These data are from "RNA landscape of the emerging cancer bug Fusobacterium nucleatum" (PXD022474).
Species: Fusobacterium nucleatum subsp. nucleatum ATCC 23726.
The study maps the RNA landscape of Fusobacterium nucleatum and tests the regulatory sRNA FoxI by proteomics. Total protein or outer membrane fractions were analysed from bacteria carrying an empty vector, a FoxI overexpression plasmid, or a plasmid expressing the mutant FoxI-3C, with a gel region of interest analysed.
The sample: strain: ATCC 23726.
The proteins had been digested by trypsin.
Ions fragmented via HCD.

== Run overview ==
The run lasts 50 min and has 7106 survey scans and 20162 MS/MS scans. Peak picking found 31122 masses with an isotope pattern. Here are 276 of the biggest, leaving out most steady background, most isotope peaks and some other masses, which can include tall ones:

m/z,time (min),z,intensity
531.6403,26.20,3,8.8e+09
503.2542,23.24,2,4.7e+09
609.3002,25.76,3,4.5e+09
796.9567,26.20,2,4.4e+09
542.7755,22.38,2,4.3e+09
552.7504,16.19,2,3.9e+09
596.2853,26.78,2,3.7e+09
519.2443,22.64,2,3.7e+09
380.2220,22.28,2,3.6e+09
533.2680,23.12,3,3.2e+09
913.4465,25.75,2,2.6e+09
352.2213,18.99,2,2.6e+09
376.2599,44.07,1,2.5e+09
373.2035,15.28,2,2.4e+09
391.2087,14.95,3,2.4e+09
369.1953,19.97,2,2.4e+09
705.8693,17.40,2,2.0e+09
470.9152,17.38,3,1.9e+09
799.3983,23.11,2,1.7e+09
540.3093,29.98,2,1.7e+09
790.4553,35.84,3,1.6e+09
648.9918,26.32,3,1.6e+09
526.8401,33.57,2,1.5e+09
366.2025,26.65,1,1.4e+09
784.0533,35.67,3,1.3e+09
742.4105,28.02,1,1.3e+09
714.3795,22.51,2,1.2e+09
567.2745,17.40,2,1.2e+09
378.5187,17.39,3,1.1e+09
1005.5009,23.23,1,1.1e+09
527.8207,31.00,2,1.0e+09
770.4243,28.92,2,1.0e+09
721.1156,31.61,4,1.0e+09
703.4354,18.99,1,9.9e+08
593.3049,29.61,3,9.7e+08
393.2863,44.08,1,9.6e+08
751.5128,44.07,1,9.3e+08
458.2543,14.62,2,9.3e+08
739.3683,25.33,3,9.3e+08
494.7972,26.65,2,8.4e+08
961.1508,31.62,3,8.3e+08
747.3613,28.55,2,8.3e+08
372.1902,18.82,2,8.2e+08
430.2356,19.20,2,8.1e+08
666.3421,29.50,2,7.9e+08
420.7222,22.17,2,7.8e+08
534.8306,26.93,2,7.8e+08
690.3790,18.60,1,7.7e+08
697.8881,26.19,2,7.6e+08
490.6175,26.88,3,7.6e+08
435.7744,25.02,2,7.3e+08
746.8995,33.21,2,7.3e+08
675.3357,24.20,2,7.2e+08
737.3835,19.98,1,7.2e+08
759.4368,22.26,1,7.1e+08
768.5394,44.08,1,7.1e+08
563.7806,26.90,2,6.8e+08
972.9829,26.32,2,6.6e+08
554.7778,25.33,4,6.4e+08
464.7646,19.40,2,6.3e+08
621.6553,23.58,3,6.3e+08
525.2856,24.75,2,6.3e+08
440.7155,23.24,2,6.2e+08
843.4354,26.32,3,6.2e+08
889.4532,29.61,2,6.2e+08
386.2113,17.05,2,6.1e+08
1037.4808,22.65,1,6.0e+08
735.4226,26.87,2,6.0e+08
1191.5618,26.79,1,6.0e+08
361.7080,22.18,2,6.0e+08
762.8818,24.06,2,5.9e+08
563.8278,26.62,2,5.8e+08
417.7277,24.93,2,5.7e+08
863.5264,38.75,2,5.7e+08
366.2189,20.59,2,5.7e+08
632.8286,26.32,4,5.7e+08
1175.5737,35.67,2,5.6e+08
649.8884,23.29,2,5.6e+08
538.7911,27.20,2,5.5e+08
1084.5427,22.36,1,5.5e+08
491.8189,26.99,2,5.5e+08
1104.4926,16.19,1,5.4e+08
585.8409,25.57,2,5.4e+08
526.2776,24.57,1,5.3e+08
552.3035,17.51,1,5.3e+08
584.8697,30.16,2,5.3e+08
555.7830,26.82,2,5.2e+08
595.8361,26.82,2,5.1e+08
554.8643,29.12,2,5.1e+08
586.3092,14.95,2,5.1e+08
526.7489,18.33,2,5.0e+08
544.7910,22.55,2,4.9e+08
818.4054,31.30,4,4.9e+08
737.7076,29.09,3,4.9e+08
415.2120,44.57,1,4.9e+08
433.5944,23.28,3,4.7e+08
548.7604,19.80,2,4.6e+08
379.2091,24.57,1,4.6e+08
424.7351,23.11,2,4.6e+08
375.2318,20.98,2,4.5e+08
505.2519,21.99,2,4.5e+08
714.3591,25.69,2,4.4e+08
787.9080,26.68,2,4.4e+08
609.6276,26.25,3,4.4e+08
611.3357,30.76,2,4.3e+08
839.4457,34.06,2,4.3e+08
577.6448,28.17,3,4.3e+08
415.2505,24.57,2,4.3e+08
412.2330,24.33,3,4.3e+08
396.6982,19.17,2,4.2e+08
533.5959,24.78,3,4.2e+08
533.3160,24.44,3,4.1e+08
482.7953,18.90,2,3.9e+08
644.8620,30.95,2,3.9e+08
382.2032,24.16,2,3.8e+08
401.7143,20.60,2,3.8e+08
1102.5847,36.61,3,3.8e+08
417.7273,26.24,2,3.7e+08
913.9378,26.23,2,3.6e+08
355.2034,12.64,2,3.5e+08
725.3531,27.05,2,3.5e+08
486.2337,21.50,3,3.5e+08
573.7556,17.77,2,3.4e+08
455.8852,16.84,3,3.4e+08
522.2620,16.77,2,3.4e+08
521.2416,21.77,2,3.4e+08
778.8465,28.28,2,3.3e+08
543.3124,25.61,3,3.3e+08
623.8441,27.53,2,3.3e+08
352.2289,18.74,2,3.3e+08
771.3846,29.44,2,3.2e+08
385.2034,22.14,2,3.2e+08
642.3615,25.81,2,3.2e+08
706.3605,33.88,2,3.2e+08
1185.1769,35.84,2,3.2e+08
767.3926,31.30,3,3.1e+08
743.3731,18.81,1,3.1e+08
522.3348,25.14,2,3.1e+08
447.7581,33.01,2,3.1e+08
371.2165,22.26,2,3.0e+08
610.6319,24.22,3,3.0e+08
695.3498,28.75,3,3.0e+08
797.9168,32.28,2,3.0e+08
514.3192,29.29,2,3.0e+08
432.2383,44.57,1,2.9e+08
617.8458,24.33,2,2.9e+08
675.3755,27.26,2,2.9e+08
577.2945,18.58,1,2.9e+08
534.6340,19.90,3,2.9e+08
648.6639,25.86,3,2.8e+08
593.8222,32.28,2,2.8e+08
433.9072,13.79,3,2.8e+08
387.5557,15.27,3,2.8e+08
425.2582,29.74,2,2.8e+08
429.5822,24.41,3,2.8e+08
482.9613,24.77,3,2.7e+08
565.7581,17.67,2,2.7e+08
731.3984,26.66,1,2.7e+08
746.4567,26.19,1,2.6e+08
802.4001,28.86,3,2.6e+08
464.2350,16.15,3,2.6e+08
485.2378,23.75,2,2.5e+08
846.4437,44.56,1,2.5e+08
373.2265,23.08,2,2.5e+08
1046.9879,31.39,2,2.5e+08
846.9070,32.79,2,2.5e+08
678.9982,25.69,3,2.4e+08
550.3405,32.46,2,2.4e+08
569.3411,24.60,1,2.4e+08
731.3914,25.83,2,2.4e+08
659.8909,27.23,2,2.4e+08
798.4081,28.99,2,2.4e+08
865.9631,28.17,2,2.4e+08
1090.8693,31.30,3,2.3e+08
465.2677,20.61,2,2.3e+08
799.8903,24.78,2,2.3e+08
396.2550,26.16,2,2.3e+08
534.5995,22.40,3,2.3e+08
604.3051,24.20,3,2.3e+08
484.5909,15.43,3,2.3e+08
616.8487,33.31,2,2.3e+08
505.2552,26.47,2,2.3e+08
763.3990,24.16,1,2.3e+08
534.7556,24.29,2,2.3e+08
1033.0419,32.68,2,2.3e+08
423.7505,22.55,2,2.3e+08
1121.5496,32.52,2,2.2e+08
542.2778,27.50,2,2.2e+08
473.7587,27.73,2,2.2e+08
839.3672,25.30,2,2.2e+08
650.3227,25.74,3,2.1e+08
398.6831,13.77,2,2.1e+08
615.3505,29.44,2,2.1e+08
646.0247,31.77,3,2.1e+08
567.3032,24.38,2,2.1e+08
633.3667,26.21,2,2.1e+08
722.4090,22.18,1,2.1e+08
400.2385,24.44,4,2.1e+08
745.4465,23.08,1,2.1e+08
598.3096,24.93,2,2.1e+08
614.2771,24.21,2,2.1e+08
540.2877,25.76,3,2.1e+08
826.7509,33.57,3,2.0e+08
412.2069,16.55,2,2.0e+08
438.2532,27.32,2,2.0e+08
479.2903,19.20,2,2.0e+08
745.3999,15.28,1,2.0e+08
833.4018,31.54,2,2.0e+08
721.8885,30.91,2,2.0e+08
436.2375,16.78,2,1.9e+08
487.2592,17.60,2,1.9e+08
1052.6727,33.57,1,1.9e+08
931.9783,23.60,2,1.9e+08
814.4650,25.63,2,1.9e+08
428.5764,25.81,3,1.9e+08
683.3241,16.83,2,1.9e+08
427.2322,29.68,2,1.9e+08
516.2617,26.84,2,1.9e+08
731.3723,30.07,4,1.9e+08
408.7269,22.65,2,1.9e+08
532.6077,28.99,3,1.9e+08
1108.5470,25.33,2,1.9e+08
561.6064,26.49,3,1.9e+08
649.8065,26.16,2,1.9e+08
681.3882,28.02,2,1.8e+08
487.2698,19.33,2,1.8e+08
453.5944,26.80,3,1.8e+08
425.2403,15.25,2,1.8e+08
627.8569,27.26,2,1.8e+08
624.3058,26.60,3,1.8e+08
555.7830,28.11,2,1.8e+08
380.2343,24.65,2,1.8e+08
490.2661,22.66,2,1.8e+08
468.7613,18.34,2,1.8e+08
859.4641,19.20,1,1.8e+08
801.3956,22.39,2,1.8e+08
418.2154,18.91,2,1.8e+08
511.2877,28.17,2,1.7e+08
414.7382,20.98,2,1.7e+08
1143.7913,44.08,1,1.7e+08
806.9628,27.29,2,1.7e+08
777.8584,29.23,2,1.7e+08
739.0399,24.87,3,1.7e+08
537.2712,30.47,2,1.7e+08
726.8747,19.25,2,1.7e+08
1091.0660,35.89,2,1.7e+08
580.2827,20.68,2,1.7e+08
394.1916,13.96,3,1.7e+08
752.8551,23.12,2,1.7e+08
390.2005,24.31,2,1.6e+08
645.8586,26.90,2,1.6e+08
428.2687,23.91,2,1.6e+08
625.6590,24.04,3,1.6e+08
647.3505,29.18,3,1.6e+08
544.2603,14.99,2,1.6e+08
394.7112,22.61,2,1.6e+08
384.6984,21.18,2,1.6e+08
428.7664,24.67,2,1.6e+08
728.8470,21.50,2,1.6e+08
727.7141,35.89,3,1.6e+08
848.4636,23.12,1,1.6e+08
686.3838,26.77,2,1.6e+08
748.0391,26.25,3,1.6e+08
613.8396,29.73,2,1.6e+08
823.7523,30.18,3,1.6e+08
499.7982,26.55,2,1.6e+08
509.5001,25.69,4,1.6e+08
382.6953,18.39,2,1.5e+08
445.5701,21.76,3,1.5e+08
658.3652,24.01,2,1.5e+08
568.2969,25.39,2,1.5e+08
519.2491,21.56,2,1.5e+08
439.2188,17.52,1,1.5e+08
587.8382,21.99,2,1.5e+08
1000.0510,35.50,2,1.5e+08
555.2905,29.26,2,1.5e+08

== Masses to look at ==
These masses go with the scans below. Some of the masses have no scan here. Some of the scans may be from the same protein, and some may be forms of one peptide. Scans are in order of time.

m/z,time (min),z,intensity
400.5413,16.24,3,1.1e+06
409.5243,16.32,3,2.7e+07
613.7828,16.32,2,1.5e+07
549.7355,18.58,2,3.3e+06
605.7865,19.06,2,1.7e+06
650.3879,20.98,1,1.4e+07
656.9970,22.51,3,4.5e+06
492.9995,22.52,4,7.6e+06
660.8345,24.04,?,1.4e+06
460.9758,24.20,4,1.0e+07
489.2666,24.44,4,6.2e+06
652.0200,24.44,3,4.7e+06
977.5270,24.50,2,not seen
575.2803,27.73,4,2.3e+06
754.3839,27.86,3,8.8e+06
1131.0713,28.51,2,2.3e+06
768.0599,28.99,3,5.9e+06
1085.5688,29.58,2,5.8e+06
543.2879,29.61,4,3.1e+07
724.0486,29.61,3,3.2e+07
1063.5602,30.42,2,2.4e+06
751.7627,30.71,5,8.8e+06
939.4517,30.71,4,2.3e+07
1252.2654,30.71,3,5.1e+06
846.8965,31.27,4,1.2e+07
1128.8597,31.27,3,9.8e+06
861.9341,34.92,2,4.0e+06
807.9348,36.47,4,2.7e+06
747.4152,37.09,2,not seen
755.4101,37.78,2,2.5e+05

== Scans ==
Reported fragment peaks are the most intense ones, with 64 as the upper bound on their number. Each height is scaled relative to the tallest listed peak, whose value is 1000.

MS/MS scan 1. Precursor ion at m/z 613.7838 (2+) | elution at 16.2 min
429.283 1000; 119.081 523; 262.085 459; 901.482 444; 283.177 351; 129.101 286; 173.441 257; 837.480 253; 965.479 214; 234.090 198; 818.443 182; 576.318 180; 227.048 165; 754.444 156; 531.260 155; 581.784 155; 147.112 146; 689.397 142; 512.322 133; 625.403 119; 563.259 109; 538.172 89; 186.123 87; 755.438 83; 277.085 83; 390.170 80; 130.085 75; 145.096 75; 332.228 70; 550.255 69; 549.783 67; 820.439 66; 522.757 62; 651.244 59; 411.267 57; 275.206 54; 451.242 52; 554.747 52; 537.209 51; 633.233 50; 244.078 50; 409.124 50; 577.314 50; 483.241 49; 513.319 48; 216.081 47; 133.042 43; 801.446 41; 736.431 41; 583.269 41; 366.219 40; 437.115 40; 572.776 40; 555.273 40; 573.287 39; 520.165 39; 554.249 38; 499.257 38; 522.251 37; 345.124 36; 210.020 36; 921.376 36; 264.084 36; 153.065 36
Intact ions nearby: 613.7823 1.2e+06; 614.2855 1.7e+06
Marked peaks:
147.112 → y1
275.206 → y2
332.228 → y3
429.283 → y4
576.318 → y5
689.397 → y6
818.443 → y7
965.479 → y8
483.241 → y8++
563.259 → y9++
262.085 → b2
409.124 → b3
538.172 → b4
651.244 → b5
129.101 → y1-H2O
130.085 → y1-NH3
512.322 → y5-CH4SO
625.403 → y6-CH4SO
754.444 → y7-CH4SO
901.482 → y8-CH4SO
451.242 → y8-CH4SO++
531.260 → y9-CH4SO++
554.249 → y9-H2O++
554.747 → y9-NH3++
244.078 → b2-H2O
345.124 → b3-CH4SO
633.233 → b5-H2O
234.090 → a2
581.784 → prec-CH4SO++
186.123 → internal-GK
277.085 → internal-M(ox)E
283.177 → internal-PGK
390.170 → internal-M(ox)EL
437.115 → internal-C(cam)M(ox)E
133.042 → C(cam) immonium
Sequence: TC(cam)M(ox)ELM(ox)PGKK
Estimated confidence: 0.99
Source protein: Acetate kinase (ackA, Q8RED7)

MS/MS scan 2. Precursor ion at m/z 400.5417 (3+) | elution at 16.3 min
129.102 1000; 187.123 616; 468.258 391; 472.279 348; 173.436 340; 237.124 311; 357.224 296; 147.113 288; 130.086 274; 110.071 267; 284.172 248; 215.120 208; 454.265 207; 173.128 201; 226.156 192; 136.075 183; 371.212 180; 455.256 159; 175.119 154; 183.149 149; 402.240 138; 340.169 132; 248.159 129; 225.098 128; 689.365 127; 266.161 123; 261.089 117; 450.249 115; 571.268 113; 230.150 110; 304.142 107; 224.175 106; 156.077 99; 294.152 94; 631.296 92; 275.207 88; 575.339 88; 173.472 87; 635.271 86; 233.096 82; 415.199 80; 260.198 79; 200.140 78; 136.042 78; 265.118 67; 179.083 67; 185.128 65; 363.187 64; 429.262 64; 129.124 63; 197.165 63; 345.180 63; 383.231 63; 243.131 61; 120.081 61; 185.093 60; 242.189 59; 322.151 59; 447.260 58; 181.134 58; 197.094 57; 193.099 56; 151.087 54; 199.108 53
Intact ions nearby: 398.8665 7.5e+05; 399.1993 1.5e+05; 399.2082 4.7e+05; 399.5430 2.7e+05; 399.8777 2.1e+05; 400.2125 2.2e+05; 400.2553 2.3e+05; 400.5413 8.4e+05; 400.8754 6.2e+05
Marked peaks:
147.113 → y1
284.172 → y2
468.258 → y4
631.296 → y5
415.199 → y7++
242.189 → b2
472.279 → b4
129.102 → y1-H2O
130.086 → y1-NH3
266.161 → y2-H2O
450.249 → y4-H2O
224.175 → b2-H2O
454.265 → b4-H2O
455.256 → b4-NH3
304.142 → internal-PSH-H2O
322.151 → internal-PSH
110.071 → H immonium
Sequence: KLETPM(diox)PSHK
Estimated confidence: 0.90
Source protein: Acetate kinase (ackA, Q8RED7)

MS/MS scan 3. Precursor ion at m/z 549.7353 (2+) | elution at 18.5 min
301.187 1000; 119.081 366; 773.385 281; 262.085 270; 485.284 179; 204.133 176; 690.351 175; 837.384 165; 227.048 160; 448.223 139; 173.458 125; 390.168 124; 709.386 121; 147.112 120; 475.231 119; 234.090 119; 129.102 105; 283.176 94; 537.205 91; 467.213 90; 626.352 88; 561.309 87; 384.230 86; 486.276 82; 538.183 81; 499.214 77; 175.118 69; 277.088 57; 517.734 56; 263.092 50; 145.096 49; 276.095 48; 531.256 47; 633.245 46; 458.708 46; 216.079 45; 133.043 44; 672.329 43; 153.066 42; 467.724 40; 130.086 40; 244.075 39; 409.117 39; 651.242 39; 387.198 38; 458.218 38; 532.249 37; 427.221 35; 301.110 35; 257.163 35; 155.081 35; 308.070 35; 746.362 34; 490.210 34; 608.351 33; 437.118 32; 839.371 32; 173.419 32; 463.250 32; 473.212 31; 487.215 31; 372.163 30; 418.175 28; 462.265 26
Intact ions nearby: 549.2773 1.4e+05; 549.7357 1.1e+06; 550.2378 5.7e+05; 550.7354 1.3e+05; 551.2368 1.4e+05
Relative to scan 1, this peptide measures about 128.10 Da lighter. The peaks in common include scan 1's b2, b3, b5 and y1. Moved by the same mass: scan 1's y3 to 204.133 (y2 here), y4 to 301.187 (y3 here), y5 to 448.223 (y4 here), y6 to 561.309 (y5 here), y7 to 690.351 (y6 here).
Marked peaks:
147.112 → y1
204.133 → y2
301.187 → y3
448.223 → y4
561.309 → y5
690.351 → y6
837.384 → y7
499.214 → y8++
262.085 → b2
409.117 → b3
651.242 → b5
129.102 → y1-H2O
130.086 → y1-NH3
283.176 → y3-H2O
626.352 → y6-CH4SO
672.329 → y6-H2O
773.385 → y7-CH4SO
467.213 → y8-CH4SO++
490.210 → y8-H2O++
244.075 → b2-H2O
633.245 → b5-H2O
234.090 → a2
517.734 → prec-CH4SO++
155.081 → internal-PG
390.168 → internal-M(ox)EL
437.118 → internal-C(cam)M(ox)E
537.205 → internal-M(ox)ELM(ox)
133.043 → C(cam) immonium
Sequence: TC(cam)M(ox)ELM(ox)PGK
Estimated confidence: 0.99
Source protein: Acetate kinase (ackA, Q8RED7)

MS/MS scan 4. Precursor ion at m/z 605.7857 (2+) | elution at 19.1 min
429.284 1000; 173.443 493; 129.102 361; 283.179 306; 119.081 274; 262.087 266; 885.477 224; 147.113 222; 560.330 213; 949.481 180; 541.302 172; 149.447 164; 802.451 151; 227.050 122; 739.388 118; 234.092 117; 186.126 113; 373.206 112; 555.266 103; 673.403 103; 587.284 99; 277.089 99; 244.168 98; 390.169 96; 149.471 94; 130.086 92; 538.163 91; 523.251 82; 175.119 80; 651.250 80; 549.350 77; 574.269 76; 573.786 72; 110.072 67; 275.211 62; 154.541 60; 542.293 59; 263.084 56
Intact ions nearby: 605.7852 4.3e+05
Relative to scan 1, the neutral mass is about 16.00 Da lighter. Shared peaks include scan 1's b2, b4, b5, y1, y2 and y4. Moved by the same mass, divided by the ion's charge: that scan's y5 to 560.330, y6 to 673.403, y7 to 802.451, y8 to 949.481, y9++ to 555.266.
Marked peaks:
147.113 → y1
275.211 → y2
429.284 → y4
560.330 → y5
673.403 → y6
802.451 → y7
949.481 → y8
555.266 → y9++
262.087 → b2
538.163 → b4
651.250 → b5
129.102 → y1-H2O
130.086 → y1-NH3
234.092 → a2
573.786 → prec-CH4SO++
186.126 → internal-GK
277.089 → internal-M(ox)E
283.179 → internal-PGK
390.169 → internal-M(ox)EL
Sequence: TC(cam)M(ox)ELMPGKK
Estimated confidence: 0.99
Source protein: Acetate kinase (ackA, Q8RED7)

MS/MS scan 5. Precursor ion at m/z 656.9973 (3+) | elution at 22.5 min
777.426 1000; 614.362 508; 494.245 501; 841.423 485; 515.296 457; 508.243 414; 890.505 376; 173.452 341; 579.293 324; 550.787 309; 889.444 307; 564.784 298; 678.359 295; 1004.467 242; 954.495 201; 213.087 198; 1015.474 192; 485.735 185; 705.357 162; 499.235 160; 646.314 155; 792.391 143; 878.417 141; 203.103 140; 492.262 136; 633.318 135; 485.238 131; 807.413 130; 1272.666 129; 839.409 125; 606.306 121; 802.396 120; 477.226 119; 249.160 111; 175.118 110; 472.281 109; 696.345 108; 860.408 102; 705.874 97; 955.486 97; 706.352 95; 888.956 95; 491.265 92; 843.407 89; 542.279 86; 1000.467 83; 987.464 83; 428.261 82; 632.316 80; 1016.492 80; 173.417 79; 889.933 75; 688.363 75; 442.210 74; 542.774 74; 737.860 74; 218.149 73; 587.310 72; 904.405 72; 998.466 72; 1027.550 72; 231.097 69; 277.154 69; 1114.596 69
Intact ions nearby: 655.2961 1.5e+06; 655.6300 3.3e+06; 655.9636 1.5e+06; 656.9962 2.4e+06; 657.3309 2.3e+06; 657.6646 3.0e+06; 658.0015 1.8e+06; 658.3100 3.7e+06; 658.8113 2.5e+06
Marked peaks:
175.118 → y1
492.262 → y4
579.293 → y5
678.359 → y6
841.423 → y7
954.495 → y8
839.409 → y15++
633.318 → b5
878.417 → b8
1015.474 → b9
508.243 → b9++
564.784 → b10++
646.314 → b11++
428.261 → y4-CH4SO
515.296 → y5-CH4SO
614.362 → y6-CH4SO
777.426 → y7-CH4SO
890.505 → y8-CH4SO
1114.596 → y10-CH4SO
1272.666 → y12-CH4SO
802.396 → y14-NH3++
807.413 → y15-CH4SO++
860.408 → b8-H2O
499.235 → b9-H2O++
Sequence: KYGFHGTSHLYVSGIM(ox)R
Estimated confidence: 0.99
Source protein: Acetate kinase (ackA, Q8RED7)

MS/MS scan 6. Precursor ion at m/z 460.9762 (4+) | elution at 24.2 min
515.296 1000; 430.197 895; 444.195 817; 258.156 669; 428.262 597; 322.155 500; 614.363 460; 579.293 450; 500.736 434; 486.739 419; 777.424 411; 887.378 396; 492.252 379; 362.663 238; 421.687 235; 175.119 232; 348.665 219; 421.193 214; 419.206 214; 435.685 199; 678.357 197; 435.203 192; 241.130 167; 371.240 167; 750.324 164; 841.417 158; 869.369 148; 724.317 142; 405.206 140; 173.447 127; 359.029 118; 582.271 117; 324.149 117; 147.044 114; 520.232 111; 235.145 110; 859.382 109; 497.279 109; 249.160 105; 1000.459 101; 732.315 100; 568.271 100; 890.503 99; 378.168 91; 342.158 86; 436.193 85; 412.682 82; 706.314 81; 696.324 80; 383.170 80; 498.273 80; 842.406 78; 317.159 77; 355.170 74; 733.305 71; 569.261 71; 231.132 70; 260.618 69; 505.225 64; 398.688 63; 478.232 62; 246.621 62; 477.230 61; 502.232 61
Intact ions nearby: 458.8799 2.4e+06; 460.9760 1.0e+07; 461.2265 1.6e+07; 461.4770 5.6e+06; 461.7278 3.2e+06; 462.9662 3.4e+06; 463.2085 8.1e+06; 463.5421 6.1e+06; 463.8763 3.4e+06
Against scan 5, the neutral mass is about 128.09 Da lighter. The peaks in common include that scan's y1, y4, y5, y6 and y7. Shifted by that mass, divided by the ion's charge: scan 5's b5 to 505.225 (b4 here), b8 to 750.324 (b7 here), b9 to 887.378 (b8 here), b9++ to 444.195 (b8++ here), b10++ to 500.736 (b9++ here).
Marked peaks:
175.119 → y1
322.155 → y2
492.252 → y4
579.293 → y5
678.357 → y6
841.417 → y7
505.225 → b4
750.324 → b7
887.378 → b8
444.195 → b8++
1000.459 → b9
500.736 → b9++
582.271 → b10++
258.156 → y2-CH4SO
371.240 → y3-CH4SO
428.262 → y4-CH4SO
515.296 → y5-CH4SO
614.363 → y6-CH4SO
777.424 → y7-CH4SO
732.315 → b7-H2O
869.369 → b8-H2O
859.382 → a8
342.158 → internal-GFH
383.170 → internal-HGTS
Sequence: YGFHGTSHLYVSGIM(ox)R
Estimated confidence: 0.99
Source protein: Acetate kinase (ackA, Q8RED7)

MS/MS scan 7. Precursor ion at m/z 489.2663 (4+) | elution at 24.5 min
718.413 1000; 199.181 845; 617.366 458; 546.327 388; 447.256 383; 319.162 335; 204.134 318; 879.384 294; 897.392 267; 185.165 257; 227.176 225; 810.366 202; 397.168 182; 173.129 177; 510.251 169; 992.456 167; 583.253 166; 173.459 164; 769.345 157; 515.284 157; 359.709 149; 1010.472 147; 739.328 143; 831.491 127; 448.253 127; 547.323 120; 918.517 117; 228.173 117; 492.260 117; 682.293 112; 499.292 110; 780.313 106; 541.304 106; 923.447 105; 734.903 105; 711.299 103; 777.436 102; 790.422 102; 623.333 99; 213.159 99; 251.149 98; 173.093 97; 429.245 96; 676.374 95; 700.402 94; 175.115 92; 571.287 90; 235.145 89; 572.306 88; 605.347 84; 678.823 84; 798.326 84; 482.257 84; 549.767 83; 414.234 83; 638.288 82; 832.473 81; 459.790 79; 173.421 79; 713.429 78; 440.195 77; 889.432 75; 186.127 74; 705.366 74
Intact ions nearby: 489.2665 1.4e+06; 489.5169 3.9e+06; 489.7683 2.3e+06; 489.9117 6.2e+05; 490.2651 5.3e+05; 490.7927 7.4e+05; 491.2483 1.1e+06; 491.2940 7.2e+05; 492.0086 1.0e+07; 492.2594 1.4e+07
Marked peaks:
204.134 → y2
319.162 → y3
447.256 → y4
546.327 → y5
617.366 → y6
718.413 → y7
359.709 → y7++
831.491 → y8
918.517 → y9
734.903 → y15++
227.176 → b2
623.333 → b5
429.245 → y4-H2O
700.402 → y7-H2O
515.284 → y11-NH3++
572.306 → y12-H2O++
510.251 → b10-NH3++
199.181 → a2
173.093 → internal-TA
185.165 → internal-IV-CO
213.159 → internal-IV
228.173 → internal-VK
251.149 → internal-HL
397.168 → internal-VC(cam)H
414.234 → internal-AVKD
Sequence: IIVC(cam)HLGN(deam)GASITAVKDGK
Estimated confidence: 0.90
Source protein: Acetate kinase (ackA, Q8RED7)

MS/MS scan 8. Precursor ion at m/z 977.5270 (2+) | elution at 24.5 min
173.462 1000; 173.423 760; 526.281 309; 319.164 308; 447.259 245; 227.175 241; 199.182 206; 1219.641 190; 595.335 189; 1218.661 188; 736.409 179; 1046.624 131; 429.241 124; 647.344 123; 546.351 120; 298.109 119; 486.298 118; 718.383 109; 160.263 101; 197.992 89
Same neutral mass as scan 7, at another charge and at about the same time. The peaks in common include that scan's b2, y3 and y4.
Marked peaks:
319.164 → y3
447.259 → y4
227.175 → b2
736.409 → b6
429.241 → y4-H2O
199.182 → a2
Sequence: IIVC(cam)HLGN(deam)GASITAVKDGK
Estimated confidence: 0.60
Also possible: anything else (0.40)
Source protein: Acetate kinase (ackA, Q8RED7), if the peptide is right

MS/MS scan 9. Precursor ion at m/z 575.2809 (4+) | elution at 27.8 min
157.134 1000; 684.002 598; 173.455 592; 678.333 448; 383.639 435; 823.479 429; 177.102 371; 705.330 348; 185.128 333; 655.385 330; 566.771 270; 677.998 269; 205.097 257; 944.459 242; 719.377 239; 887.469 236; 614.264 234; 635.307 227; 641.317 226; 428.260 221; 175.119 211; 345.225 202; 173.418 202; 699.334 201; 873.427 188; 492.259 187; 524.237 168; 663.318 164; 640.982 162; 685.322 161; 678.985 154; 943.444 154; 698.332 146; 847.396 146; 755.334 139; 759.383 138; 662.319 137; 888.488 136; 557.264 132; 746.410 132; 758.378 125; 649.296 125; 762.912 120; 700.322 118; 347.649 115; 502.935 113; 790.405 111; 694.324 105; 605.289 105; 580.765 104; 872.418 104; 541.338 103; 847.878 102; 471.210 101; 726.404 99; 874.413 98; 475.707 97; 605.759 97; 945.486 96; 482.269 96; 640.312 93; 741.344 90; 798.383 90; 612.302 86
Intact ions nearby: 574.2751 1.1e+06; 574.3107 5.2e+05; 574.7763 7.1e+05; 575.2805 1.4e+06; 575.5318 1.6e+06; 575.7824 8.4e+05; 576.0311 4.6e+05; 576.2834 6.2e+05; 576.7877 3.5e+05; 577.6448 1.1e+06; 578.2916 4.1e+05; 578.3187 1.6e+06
Marked peaks:
175.119 → y1
345.225 → y3
492.259 → y4
719.377 → y6
887.469 → y8
705.330 → y19+++
185.128 → b2
649.296 → b12++
428.260 → y4-CH4SO
655.385 → y6-CH4SO
823.479 → y8-CH4SO
157.134 → a2
Sequence: AIEANNDLAPLHNPANLM(ox)GIR plus a calcium ion in place of two protons (+37.947 Da), site not determined
Estimated confidence: 0.40
Also possible: anything else (0.60)
Source protein: Acetate kinase (ackA, Q8RED7), if the peptide is right

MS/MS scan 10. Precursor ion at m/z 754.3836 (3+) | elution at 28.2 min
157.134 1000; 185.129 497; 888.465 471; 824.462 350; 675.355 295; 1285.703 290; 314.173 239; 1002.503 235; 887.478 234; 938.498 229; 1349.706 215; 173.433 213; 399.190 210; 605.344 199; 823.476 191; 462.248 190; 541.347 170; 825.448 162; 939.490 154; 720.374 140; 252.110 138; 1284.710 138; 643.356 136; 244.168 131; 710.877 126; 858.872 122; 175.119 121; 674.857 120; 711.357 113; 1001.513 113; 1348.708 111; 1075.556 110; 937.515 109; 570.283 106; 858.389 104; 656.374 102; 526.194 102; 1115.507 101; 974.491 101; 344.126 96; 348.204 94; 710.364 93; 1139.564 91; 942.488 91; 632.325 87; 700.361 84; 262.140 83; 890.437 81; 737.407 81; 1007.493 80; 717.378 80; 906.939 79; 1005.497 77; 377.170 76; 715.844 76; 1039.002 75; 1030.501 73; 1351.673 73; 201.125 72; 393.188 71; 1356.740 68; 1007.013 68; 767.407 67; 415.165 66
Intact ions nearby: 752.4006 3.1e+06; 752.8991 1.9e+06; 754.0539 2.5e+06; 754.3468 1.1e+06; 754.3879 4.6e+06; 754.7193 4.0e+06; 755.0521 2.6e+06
Marked peaks:
175.119 → y1
605.344 → y5
720.374 → y6
888.465 → y8
1002.503 → y9
1139.564 → y10
570.283 → y10++
1349.706 → y12
675.355 → y12++
710.877 → y13++
767.407 → y14++
974.491 → y18++
1039.002 → y19++
185.129 → b2
314.173 → b3
541.347 → y5-CH4SO
656.374 → y6-CH4SO
824.462 → y8-CH4SO
1285.703 → y12-CH4SO
643.356 → y12-CH4SO++
1356.740 → y13-CH4SO
942.488 → y18-CH4SO++
1007.013 → y19-CH4SO++
1030.501 → y19-NH3++
157.134 → a2
252.110 → internal-HN
348.204 → internal-PLH
462.248 → internal-PLHN
Sequence: AIEANNDLAPLHNPAN(deam)LM(ox)GIR
Estimated confidence: 0.98
Source protein: Acetate kinase (ackA, Q8RED7)

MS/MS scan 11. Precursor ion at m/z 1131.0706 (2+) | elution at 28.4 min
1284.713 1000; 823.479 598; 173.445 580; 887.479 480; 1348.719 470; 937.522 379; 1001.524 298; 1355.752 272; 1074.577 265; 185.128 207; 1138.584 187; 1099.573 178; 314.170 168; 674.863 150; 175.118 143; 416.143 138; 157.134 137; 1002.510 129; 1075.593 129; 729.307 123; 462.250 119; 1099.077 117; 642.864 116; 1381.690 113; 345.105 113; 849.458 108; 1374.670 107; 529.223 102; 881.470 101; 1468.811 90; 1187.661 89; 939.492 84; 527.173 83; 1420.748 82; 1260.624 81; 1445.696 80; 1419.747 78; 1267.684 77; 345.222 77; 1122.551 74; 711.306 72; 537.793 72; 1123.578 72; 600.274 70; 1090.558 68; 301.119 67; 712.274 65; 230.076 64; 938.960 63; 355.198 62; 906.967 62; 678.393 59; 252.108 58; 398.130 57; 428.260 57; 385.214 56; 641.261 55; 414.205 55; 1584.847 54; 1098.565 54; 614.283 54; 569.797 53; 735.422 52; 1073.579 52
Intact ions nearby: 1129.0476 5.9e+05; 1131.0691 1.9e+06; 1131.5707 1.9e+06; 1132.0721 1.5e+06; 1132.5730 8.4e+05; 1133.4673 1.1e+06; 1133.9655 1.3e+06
Same neutral mass as scan 10, in a different charge state and at about the same time. A modification may sit on another residue here, which would move the fragments between the two sites. The peaks in common include that scan's b2, b3 and y1.
Marked peaks:
175.118 → y1
345.222 → y3
887.479 → y8
1001.524 → y9
1138.584 → y10
569.797 → y10++
1348.719 → y12
674.863 → y12++
1419.747 → y13
881.470 → y16++
938.960 → y17++
185.128 → b2
314.170 → b3
385.214 → b4
614.283 → b6
729.307 → b7
1123.578 → b11
1260.624 → b12
1374.670 → b13
428.260 → y4-CH4SO
823.479 → y8-CH4SO
937.522 → y9-CH4SO
1074.577 → y10-CH4SO
537.793 → y10-CH4SO++
1187.661 → y11-CH4SO
1284.713 → y12-CH4SO
642.864 → y12-CH4SO++
1355.752 → y13-CH4SO
849.458 → y16-CH4SO++
711.306 → b7-H2O
712.274 → b7-NH3
157.134 → a2
1099.077 → prec-CH4SO++
1122.551 → prec-NH3++
345.105 → internal-N(deam)ND
416.143 → internal-AN(deam)ND
462.250 → internal-PLHN
1099.573 → prec-CH4SO++ isotope
1420.748 → y13 isotope
Sequence: AIEAN(deam)NDLAPLHNPANLM(ox)GIR
Estimated confidence: 0.65
Also possible: AIEANN(deam)DLAPLHNPANLM(ox)GIR (0.30)
These differ only in where the modification sits.
Source protein: Acetate kinase (ackA, Q8RED7)

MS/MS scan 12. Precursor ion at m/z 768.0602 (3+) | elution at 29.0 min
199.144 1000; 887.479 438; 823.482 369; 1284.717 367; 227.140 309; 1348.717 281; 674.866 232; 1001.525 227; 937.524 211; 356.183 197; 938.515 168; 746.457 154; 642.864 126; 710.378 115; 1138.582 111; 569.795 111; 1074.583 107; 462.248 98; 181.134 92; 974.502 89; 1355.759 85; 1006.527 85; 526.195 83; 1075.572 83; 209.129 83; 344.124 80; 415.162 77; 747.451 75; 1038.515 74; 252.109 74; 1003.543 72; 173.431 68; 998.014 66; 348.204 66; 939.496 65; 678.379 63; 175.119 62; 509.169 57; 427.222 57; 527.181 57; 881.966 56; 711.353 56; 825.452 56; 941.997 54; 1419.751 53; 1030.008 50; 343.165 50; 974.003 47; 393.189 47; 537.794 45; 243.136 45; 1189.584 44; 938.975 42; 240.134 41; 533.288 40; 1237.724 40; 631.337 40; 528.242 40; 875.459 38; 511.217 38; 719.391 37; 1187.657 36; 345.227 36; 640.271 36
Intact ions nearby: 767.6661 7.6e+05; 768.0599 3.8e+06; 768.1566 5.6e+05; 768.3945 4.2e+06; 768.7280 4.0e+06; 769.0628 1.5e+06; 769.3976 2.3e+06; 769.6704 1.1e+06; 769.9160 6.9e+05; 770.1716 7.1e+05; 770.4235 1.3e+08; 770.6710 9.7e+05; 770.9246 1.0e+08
Marked peaks:
175.119 → y1
345.227 → y3
719.391 → y6
887.479 → y8
1001.525 → y9
1138.582 → y10
569.795 → y10++
1348.717 → y12
674.866 → y12++
1419.751 → y13
710.378 → y13++
974.003 → y18++
1038.515 → y19++
227.140 → b2
356.183 → b3
427.222 → b4
823.482 → y8-CH4SO
937.524 → y9-CH4SO
1074.583 → y10-CH4SO
537.794 → y10-CH4SO++
1284.717 → y12-CH4SO
642.864 → y12-CH4SO++
1355.759 → y13-CH4SO
678.379 → y13-CH4SO++
941.997 → y18-CH4SO++
1006.527 → y19-CH4SO++
1030.008 → y19-NH3++
209.129 → b2-H2O
199.144 → a2
243.136 → internal-IE
252.109 → internal-HN
343.165 → internal-NDL
344.124 → internal-NND
348.204 → internal-PLH
415.162 → internal-ANND
462.248 → internal-PLHN
974.502 → y18++ isotope
Sequence: (ac)-AIEANNDLAPLHNPANLM(ox)GIR
Estimated confidence: 0.85
Also possible: anything else (0.15)
Source protein: Acetate kinase (ackA, Q8RED7)

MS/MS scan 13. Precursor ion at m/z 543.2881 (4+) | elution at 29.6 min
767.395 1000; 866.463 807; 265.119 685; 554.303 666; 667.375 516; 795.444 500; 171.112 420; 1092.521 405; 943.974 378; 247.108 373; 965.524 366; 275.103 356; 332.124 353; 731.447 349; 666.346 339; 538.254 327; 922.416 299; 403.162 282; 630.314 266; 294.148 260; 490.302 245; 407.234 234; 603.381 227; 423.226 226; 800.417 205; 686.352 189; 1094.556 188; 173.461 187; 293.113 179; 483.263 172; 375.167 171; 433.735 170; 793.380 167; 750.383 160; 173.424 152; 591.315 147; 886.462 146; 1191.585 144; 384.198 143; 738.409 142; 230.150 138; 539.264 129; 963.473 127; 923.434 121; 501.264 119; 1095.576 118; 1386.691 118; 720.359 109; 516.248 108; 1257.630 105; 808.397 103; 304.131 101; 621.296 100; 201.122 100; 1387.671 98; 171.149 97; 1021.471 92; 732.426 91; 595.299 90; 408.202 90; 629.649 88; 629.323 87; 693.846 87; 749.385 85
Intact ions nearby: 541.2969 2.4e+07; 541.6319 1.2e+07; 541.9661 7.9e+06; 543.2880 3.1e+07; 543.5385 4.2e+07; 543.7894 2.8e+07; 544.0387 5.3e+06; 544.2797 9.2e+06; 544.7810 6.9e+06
Marked peaks:
423.226 → y3
538.254 → y4
666.346 → y5
767.395 → y6
384.198 → y6++
866.463 → y7
433.735 → y7++
965.524 → y8
483.263 → y8++
1094.556 → y9
1257.630 → y10
629.323 → y10++
1386.691 → y11
693.846 → y11++
750.383 → y12++
886.462 → y15++
591.315 → y15+++
943.974 → y16++
629.649 → y16+++
686.352 → y18+++
171.112 → b2
749.385 → y6-H2O
Sequence: IGIDGSKLEYEVVTKDFEK
Estimated confidence: 0.99
Source protein: a variant or close relative of Acetate kinase (ackA, Q8RED7)

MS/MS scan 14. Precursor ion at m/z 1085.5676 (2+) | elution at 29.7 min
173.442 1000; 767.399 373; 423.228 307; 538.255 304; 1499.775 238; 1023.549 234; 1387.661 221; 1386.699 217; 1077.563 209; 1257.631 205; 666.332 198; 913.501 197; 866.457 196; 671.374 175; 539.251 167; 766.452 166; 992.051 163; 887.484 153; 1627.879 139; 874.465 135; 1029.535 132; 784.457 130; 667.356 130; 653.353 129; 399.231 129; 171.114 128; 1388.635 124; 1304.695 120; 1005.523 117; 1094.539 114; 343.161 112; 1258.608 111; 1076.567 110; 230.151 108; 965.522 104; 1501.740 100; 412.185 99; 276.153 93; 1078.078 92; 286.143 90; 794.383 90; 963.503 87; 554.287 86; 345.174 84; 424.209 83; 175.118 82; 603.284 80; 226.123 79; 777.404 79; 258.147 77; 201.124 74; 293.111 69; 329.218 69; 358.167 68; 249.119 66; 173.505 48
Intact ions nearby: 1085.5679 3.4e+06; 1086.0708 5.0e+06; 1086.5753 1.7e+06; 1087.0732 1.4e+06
Same neutral mass as scan 13, in a different charge state and at about the same time. The peaks in common include that scan's b2, y3, y4, y6, y7, y8, y10 and y11.
Marked peaks:
276.153 → y2
423.228 → y3
538.255 → y4
767.399 → y6
866.457 → y7
965.522 → y8
1257.631 → y10
1386.699 → y11
1499.775 → y12
1627.879 → y13
171.114 → b2
399.231 → b4
671.374 → b7
784.457 → b8
913.501 → b9
1076.567 → b10
1304.695 → b12
874.465 → b16++
258.147 → y2-H2O
1077.563 → y9-NH3
653.353 → b7-H2O
766.452 → b8-H2O
201.124 → internal-VT
230.151 → internal-TK
286.143 → internal-GID
329.218 → internal-SKL
343.161 → internal-GIDG
Sequence: IGIDGSKLEYEVVTKDFEK
Estimated confidence: 0.99
Source protein: a variant or close relative of Acetate kinase (ackA, Q8RED7)

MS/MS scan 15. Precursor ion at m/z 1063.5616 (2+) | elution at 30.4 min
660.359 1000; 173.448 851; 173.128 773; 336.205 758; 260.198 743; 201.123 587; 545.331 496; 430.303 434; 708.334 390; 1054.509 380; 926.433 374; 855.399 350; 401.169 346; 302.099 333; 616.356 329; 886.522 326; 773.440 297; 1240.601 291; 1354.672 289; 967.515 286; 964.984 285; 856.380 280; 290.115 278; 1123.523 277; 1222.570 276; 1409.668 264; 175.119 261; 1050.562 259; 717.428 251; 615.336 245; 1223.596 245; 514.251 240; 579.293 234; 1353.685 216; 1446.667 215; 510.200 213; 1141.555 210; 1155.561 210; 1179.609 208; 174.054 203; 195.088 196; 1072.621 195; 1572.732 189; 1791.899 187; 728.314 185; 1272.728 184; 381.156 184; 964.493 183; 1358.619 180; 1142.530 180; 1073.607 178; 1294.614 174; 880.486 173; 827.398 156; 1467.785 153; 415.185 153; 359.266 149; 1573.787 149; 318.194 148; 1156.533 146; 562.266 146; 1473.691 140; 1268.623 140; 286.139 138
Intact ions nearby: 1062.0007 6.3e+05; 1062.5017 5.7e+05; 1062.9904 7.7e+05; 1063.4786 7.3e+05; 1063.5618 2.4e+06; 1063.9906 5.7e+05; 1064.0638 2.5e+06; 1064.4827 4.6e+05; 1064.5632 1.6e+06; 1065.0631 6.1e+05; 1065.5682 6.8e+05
Marked peaks:
260.198 → y2
359.266 → y3
430.303 → y4
545.331 → y5
660.359 → y6
773.440 → y7
886.522 → y8
1072.621 → y10
964.493 → y18++
336.205 → b3
579.293 → b6
708.334 → b7
855.399 → b8
926.433 → b9
1054.509 → b10
1240.601 → b12
1353.685 → b13
318.194 → b3-H2O
1123.523 → b11-H2O
562.266 → b11-H2O++
195.088 → internal-HG
286.139 → internal-DAV
302.099 → internal-N(deam)DA
381.156 → internal-HGGE
401.169 → internal-N(deam)DAV
415.185 → internal-IN(deam)DA
Sequence: VVHGGEEFAQSVLIN(deam)DAVLK
Estimated confidence: 0.99
Source protein: Acetate kinase (ackA, Q8RED7)

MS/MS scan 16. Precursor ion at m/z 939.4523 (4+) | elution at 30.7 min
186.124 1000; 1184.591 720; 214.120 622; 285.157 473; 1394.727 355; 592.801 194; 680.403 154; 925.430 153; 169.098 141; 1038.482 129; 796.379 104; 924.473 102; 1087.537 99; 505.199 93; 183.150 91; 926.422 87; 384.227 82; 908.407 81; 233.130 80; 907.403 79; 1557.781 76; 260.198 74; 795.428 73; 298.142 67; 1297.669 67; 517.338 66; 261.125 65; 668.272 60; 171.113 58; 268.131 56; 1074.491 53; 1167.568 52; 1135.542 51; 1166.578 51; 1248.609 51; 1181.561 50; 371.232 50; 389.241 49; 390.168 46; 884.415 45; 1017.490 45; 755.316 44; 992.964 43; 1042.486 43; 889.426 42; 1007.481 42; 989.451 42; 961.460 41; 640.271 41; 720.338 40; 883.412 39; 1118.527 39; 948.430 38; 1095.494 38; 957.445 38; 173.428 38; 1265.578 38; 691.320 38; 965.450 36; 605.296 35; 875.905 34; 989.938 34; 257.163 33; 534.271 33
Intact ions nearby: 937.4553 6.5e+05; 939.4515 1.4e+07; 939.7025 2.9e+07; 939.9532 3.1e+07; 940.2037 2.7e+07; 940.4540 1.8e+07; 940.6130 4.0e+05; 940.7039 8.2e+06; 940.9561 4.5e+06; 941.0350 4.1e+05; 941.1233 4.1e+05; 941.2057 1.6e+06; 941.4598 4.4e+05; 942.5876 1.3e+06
Marked peaks:
260.198 → y2
389.241 → y3
517.338 → y4
680.403 → y5
795.428 → y6
924.473 → y7
1087.537 → y8
1184.591 → y9
592.801 → y9++
1297.669 → y10
1394.727 → y11
1557.781 → y12
214.120 → b2
285.157 → b3
384.227 → b4
371.232 → y3-H2O
1166.578 → y9-H2O
1167.568 → y9-NH3
268.131 → b3-NH3
1017.490 → b18-NH3++
186.124 → a2
257.163 → a3
171.113 → internal-VA
233.130 → internal-YP-CO
261.125 → internal-YP
298.142 → internal-PEA
390.168 → internal-PYE
505.199 → internal-PYED
755.316 → internal-PEAFM(ox)Y
Sequence: NVAVFDTAFHQTM(ox)KPEAFM(ox)YPLPYEDYKELK
Estimated confidence: 0.90
Source protein: Acetate kinase (ackA, Q8RED7)

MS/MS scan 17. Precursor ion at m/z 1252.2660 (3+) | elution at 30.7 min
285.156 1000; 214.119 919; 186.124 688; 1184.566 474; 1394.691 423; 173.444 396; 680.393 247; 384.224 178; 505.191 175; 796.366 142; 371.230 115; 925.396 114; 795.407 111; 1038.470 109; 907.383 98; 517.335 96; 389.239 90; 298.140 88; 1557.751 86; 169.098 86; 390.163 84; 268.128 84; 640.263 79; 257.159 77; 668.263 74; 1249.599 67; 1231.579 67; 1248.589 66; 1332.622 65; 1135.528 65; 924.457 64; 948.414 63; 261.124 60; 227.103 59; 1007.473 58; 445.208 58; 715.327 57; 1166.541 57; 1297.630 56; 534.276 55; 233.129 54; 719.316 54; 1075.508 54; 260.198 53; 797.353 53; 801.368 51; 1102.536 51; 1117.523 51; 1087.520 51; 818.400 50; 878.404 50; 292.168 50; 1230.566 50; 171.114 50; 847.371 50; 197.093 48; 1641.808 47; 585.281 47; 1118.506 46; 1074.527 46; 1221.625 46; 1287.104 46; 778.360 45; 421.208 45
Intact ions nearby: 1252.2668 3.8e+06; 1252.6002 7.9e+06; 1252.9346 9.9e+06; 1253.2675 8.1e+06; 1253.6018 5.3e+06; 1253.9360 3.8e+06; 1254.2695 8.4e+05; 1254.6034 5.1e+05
Same neutral mass as scan 16, in a different charge state and at about the same time. The peaks in common include that scan's b4, y2, y3, y4, y5, y7, y8 and y9.
Marked peaks:
260.198 → y2
389.239 → y3
517.335 → y4
680.393 → y5
924.457 → y7
1087.520 → y8
1184.566 → y9
214.119 → b2
285.156 → b3
384.224 → b4
818.400 → b8
1102.536 → b10
1230.566 → b11
371.230 → y3-H2O
197.093 → b2-NH3
268.128 → b3-NH3
801.368 → b8-NH3
186.124 → a2
257.159 → a3
171.114 → internal-VA
227.103 → internal-PE
233.129 → internal-YP-CO
261.124 → internal-YP
292.168 → internal-YK
298.140 → internal-PEA
390.163 → internal-PYE
421.208 → internal-YKE
445.208 → internal-PEAF
505.191 → internal-PYED
715.327 → internal-PLPYED
1231.579 → b11 isotope
Sequence: NVAVFDTAFHQTM(ox)KPEAFM(ox)YPLPYEDYKELK
Estimated confidence: 0.90
Source protein: Acetate kinase (ackA, Q8RED7)

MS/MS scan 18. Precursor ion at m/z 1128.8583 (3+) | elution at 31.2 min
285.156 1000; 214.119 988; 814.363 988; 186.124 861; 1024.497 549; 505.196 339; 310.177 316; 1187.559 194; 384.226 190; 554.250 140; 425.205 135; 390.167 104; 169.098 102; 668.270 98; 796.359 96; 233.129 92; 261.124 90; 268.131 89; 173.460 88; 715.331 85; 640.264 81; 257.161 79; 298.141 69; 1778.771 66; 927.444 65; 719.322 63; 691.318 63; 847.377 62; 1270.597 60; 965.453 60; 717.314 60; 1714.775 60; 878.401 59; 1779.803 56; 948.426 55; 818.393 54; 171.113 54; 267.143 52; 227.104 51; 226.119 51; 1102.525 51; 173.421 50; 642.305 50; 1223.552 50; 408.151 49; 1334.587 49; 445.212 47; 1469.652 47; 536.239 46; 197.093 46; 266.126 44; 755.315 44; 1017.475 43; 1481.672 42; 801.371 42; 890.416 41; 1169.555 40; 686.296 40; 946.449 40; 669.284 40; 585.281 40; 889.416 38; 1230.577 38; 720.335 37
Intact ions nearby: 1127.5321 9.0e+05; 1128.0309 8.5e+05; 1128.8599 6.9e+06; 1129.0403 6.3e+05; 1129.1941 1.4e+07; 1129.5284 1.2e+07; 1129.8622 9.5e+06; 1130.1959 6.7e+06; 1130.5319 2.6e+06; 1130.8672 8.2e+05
Against scan 17, the neutral mass is about 370.22 Da lighter. The peaks in common include scan 17's b2, b3, b4, b8, b10 and b11. Shifted by that mass: that scan's y5 to 310.177 (y2 here), y8 to 717.314 (y5 here).
Marked peaks:
310.177 → y2
425.205 → y3
554.250 → y4
717.314 → y5
814.363 → y6
927.444 → y7
1024.497 → y8
1187.559 → y9
1334.587 → y10
1481.672 → y11
1778.771 → y14
214.119 → b2
285.156 → b3
384.226 → b4
818.393 → b8
1102.525 → b10
1230.577 → b11
536.239 → y4-H2O
796.359 → y6-H2O
1169.555 → y9-H2O
585.281 → y9-H2O++
1270.597 → y10-CH4SO
197.093 → b2-NH3
267.143 → b3-H2O
268.131 → b3-NH3
801.371 → b8-NH3
1017.475 → b18-NH3++
186.124 → a2
257.161 → a3
171.113 → internal-VA
227.104 → internal-PE
233.129 → internal-YP-CO
261.124 → internal-YP
266.126 → internal-HQ
298.141 → internal-PEA
390.167 → internal-PYE
445.212 → internal-PEAF
505.196 → internal-PYED
715.331 → internal-PLPYED
Sequence: NVAVFDTAFHQTM(ox)KPEAFM(ox)YPLPYEDYK
Estimated confidence: 0.99
Source protein: Acetate kinase (ackA, Q8RED7)

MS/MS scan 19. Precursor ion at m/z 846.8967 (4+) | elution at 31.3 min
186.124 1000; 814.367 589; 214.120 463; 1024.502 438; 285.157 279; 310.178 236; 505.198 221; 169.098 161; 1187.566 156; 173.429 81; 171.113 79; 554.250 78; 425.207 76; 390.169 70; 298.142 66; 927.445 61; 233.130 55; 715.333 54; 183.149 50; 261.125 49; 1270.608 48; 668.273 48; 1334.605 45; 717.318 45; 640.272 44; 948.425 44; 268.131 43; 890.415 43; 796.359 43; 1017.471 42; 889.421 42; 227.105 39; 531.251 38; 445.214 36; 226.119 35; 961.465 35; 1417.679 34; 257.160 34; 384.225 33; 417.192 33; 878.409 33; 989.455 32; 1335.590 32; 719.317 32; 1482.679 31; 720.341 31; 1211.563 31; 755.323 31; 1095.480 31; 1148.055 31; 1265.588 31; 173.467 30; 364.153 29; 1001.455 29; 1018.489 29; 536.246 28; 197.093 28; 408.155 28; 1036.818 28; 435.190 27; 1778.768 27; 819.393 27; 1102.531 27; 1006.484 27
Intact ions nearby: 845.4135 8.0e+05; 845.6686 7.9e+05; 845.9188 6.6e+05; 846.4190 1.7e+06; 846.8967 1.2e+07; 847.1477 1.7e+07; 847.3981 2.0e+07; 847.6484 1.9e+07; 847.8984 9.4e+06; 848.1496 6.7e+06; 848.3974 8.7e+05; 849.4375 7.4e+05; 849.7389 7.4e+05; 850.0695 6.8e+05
Same neutral mass as scan 18, in a different charge state and at about the same time. Recurring here: that scan's y3, y4, y5, y6, y7, y8, y9 and y10.
Marked peaks:
310.178 → y2
425.207 → y3
554.250 → y4
717.318 → y5
814.367 → y6
927.445 → y7
1024.502 → y8
1187.566 → y9
1334.605 → y10
214.120 → b2
285.157 → b3
384.225 → b4
1102.531 → b10
796.359 → y6-H2O
1006.484 → y8-H2O
1270.608 → y10-CH4SO
1417.679 → y11-CH4SO
197.093 → b2-NH3
268.131 → b3-NH3
1017.471 → b18-NH3++
186.124 → a2
257.160 → a3
171.113 → internal-VA
227.105 → internal-PE
233.130 → internal-YP-CO
261.125 → internal-YP
298.142 → internal-PEA
364.153 → internal-FDT
390.169 → internal-PYE
435.190 → internal-FDTA
445.214 → internal-PEAF
505.198 → internal-PYED
715.333 → internal-PLPYED
Sequence: NVAVFDTAFHQTM(ox)KPEAFM(ox)YPLPYEDYK
Estimated confidence: 0.99
Source protein: Acetate kinase (ackA, Q8RED7)

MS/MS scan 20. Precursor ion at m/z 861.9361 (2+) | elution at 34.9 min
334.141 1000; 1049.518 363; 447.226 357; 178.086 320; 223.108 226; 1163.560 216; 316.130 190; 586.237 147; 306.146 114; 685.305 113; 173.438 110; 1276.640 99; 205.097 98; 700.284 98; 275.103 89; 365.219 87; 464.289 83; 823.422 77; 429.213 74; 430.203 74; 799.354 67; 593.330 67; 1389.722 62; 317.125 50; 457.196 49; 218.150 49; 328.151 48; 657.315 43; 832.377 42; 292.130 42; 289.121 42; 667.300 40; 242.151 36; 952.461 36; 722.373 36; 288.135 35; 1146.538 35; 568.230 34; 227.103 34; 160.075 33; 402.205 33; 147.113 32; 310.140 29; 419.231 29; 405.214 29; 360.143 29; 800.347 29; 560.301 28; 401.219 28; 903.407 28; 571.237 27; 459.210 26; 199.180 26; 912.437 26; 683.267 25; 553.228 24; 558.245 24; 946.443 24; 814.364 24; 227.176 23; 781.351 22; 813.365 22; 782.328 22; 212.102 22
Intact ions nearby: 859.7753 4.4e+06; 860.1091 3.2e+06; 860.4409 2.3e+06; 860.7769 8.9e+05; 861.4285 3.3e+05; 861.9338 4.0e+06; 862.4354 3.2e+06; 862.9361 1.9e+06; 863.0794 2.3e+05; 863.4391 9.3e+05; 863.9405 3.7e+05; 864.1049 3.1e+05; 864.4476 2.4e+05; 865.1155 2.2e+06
Marked peaks:
147.113 → y1
218.150 → y2
365.219 → y3
464.289 → y4
593.330 → y5
722.373 → y6
823.422 → y7
952.461 → y8
1049.518 → y9
1163.560 → y10
1276.640 → y11
1389.722 → y12
334.141 → b2
447.226 → b3
1146.538 → y10-NH3
316.130 → b2-H2O
429.213 → b3-H2O
430.203 → b3-NH3
178.086 → a1
306.146 → a2
419.231 → a3
199.180 → internal-LI-CO
212.102 → internal-NP
227.103 → internal-PE
227.176 → internal-LI
242.151 → internal-QL
310.140 → internal-PET-H2O
328.151 → internal-PET
360.143 → internal-ETE
457.196 → internal-PETE
459.210 → internal-TEEV
586.237 → internal-PETEE
685.305 → internal-PETEEV
Sequence: (ac)-YQLINPETEEVFAK
Estimated confidence: 0.85
Also possible: anything else (0.15)
Source protein: Acetate kinase (ackA, Q8RED7)

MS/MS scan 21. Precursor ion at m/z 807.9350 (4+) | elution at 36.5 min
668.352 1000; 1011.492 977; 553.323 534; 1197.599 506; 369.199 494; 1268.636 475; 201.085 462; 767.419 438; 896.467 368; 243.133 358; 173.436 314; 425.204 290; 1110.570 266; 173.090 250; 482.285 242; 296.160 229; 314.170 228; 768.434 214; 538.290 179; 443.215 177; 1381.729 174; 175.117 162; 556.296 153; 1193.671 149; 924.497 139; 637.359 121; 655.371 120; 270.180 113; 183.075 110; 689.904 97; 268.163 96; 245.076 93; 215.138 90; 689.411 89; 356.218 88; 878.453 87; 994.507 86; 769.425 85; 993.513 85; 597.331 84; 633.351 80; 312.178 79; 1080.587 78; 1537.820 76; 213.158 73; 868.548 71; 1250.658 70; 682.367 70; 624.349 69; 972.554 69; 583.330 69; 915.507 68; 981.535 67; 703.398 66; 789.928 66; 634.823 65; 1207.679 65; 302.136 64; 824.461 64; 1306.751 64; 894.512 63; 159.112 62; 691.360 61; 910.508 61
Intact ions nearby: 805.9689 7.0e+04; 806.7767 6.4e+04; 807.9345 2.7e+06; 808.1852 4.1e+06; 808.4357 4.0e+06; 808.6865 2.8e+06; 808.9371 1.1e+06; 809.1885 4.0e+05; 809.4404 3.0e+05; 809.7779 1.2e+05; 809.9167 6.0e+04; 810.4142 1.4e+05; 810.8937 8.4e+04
Marked peaks:
175.117 → y1
312.178 → y2
369.199 → y3
482.285 → y4
553.323 → y5
668.352 → y6
767.419 → y7
896.467 → y8
1011.492 → y9
1110.570 → y10
1197.599 → y11
1268.636 → y12
634.823 → y12++
1381.729 → y13
691.360 → y13++
1537.820 → y15
201.085 → b2
314.170 → b3
443.215 → b4
556.296 → b5
655.371 → b6
789.928 → b14++
924.497 → b17++
878.453 → y8-H2O
183.075 → b2-H2O
296.160 → b3-H2O
425.204 → b4-H2O
538.290 → b5-H2O
637.359 → b6-H2O
915.507 → b17-H2O++
972.554 → b18-NH3++
173.090 → a2
243.133 → internal-LE
245.076 → internal-DE
270.180 → internal-IGV
302.136 → internal-SVD
356.218 → internal-LEL
Sequence: EALELVISHLTDKEIGVIASVDEVDAIGHR
Estimated confidence: 0.99
Source protein: Acetate kinase (ackA, Q8RED7)

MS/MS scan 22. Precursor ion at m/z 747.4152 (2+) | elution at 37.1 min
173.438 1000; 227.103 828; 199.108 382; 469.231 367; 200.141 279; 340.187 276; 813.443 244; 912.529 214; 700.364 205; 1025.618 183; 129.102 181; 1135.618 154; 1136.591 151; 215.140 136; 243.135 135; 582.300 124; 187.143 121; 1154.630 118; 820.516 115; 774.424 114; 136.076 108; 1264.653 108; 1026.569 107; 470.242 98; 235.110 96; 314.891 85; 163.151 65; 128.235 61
Marked peaks:
700.364 → y6
813.443 → y7
912.529 → y8
1025.618 → y9
1154.630 → y10
227.103 → b2
340.187 → b3
469.231 → b4
129.102 → y1-H2O
199.108 → a2
187.143 → internal-LT-CO
215.140 → internal-LT
243.135 → internal-LE
Sequence: (+26)-EALELVISHLTDK
Estimated confidence: 0.90
Source protein: Acetate kinase (ackA, Q8RED7)

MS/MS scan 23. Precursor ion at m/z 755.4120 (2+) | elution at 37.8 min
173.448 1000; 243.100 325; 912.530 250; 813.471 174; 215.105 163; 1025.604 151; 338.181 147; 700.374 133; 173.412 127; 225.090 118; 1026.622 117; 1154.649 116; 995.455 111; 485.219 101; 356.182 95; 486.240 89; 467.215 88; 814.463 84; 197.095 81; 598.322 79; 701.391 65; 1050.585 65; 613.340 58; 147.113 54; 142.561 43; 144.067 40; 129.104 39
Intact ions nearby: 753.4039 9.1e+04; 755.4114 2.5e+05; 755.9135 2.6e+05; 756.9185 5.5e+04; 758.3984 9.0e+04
Relative to scan 22, this peptide measures about 15.99 Da heavier. Shared peaks include scan 22's y6, y8, y9 and y10. Moved by the same mass: that scan's b2 to 243.100, b3 to 356.182, b4 to 485.219.
Marked peaks:
147.113 → y1
613.340 → y5
700.374 → y6
912.530 → y8
1025.604 → y9
1154.649 → y10
243.100 → b2
356.182 → b3
485.219 → b4
598.322 → b5
129.104 → y1-H2O
225.090 → b2-H2O
467.215 → b4-H2O
144.067 → a1
215.105 → a2
Sequence: (ac)-EALELVISHLTDK
Estimated confidence: 0.80
Also possible: anything else (0.20)
Source protein: Acetate kinase (ackA, Q8RED7), if the peptide is right

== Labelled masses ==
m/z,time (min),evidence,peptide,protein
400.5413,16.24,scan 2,KLETPM(diox)PSHK,ackA
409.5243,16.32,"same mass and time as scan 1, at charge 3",TC(cam)M(ox)ELM(ox)PGKK,ackA
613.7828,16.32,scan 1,TC(cam)M(ox)ELM(ox)PGKK,ackA
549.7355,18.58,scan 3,TC(cam)M(ox)ELM(ox)PGK,ackA
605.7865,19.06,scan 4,TC(cam)M(ox)ELMPGKK,ackA
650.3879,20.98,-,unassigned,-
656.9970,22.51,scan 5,KYGFHGTSHLYVSGIM(ox)R,ackA
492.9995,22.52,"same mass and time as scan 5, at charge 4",KYGFHGTSHLYVSGIM(ox)R,ackA
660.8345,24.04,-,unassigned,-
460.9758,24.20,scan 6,YGFHGTSHLYVSGIM(ox)R,ackA
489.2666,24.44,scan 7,IIVC(cam)HLGN(deam)GASITAVKDGK,ackA
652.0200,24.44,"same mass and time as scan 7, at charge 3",IIVC(cam)HLGN(deam)GASITAVKDGK,ackA
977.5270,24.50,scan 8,IIVC(cam)HLGN(deam)GASITAVKDGK (uncertain),"ackA, if the peptide is right"
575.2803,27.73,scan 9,AIEANNDLAPLHNPANLM(ox)GIR with a calcium ion in place of two protons (+37.947 Da); the site is not settled (only a guess),"ackA, if the peptide is right"
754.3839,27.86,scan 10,AIEANNDLAPLHNPAN(deam)LM(ox)GIR,ackA
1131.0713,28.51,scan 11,AIEAN(deam)NDLAPLHNPANLM(ox)GIR (site uncertain),ackA
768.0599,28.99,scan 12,(ac)-AIEANNDLAPLHNPANLM(ox)GIR,ackA
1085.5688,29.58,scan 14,IGIDGSKLEYEVVTKDFEK,a variant or close relative of ackA
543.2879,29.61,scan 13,IGIDGSKLEYEVVTKDFEK,a variant or close relative of ackA
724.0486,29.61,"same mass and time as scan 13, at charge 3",IGIDGSKLEYEVVTKDFEK,a variant or close relative of ackA
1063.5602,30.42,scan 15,VVHGGEEFAQSVLIN(deam)DAVLK,ackA
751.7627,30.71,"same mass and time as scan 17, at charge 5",NVAVFDTAFHQTM(ox)KPEAFM(ox)YPLPYEDYKELK,ackA
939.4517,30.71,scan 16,NVAVFDTAFHQTM(ox)KPEAFM(ox)YPLPYEDYKELK,ackA
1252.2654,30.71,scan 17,NVAVFDTAFHQTM(ox)KPEAFM(ox)YPLPYEDYKELK,ackA
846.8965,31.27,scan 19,NVAVFDTAFHQTM(ox)KPEAFM(ox)YPLPYEDYK,ackA
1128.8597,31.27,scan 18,NVAVFDTAFHQTM(ox)KPEAFM(ox)YPLPYEDYK,ackA
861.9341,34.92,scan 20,(ac)-YQLINPETEEVFAK,ackA
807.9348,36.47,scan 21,EALELVISHLTDKEIGVIASVDEVDAIGHR,ackA
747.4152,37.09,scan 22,(+26)-EALELVISHLTDK,ackA
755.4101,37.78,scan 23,(ac)-EALELVISHLTDK (uncertain),"ackA, if the peptide is right"

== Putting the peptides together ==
- Scans 1, 2, 3, 4, 5, 6, 7, 10, 11, 12, 13, 14, 15, 16, 17, 18, 19, 20, 21 and 22: 14 peptides of Acetate kinase (ackA, Q8RED7) or of its close relatives. Scans 8, 9 and 23 may belong here too.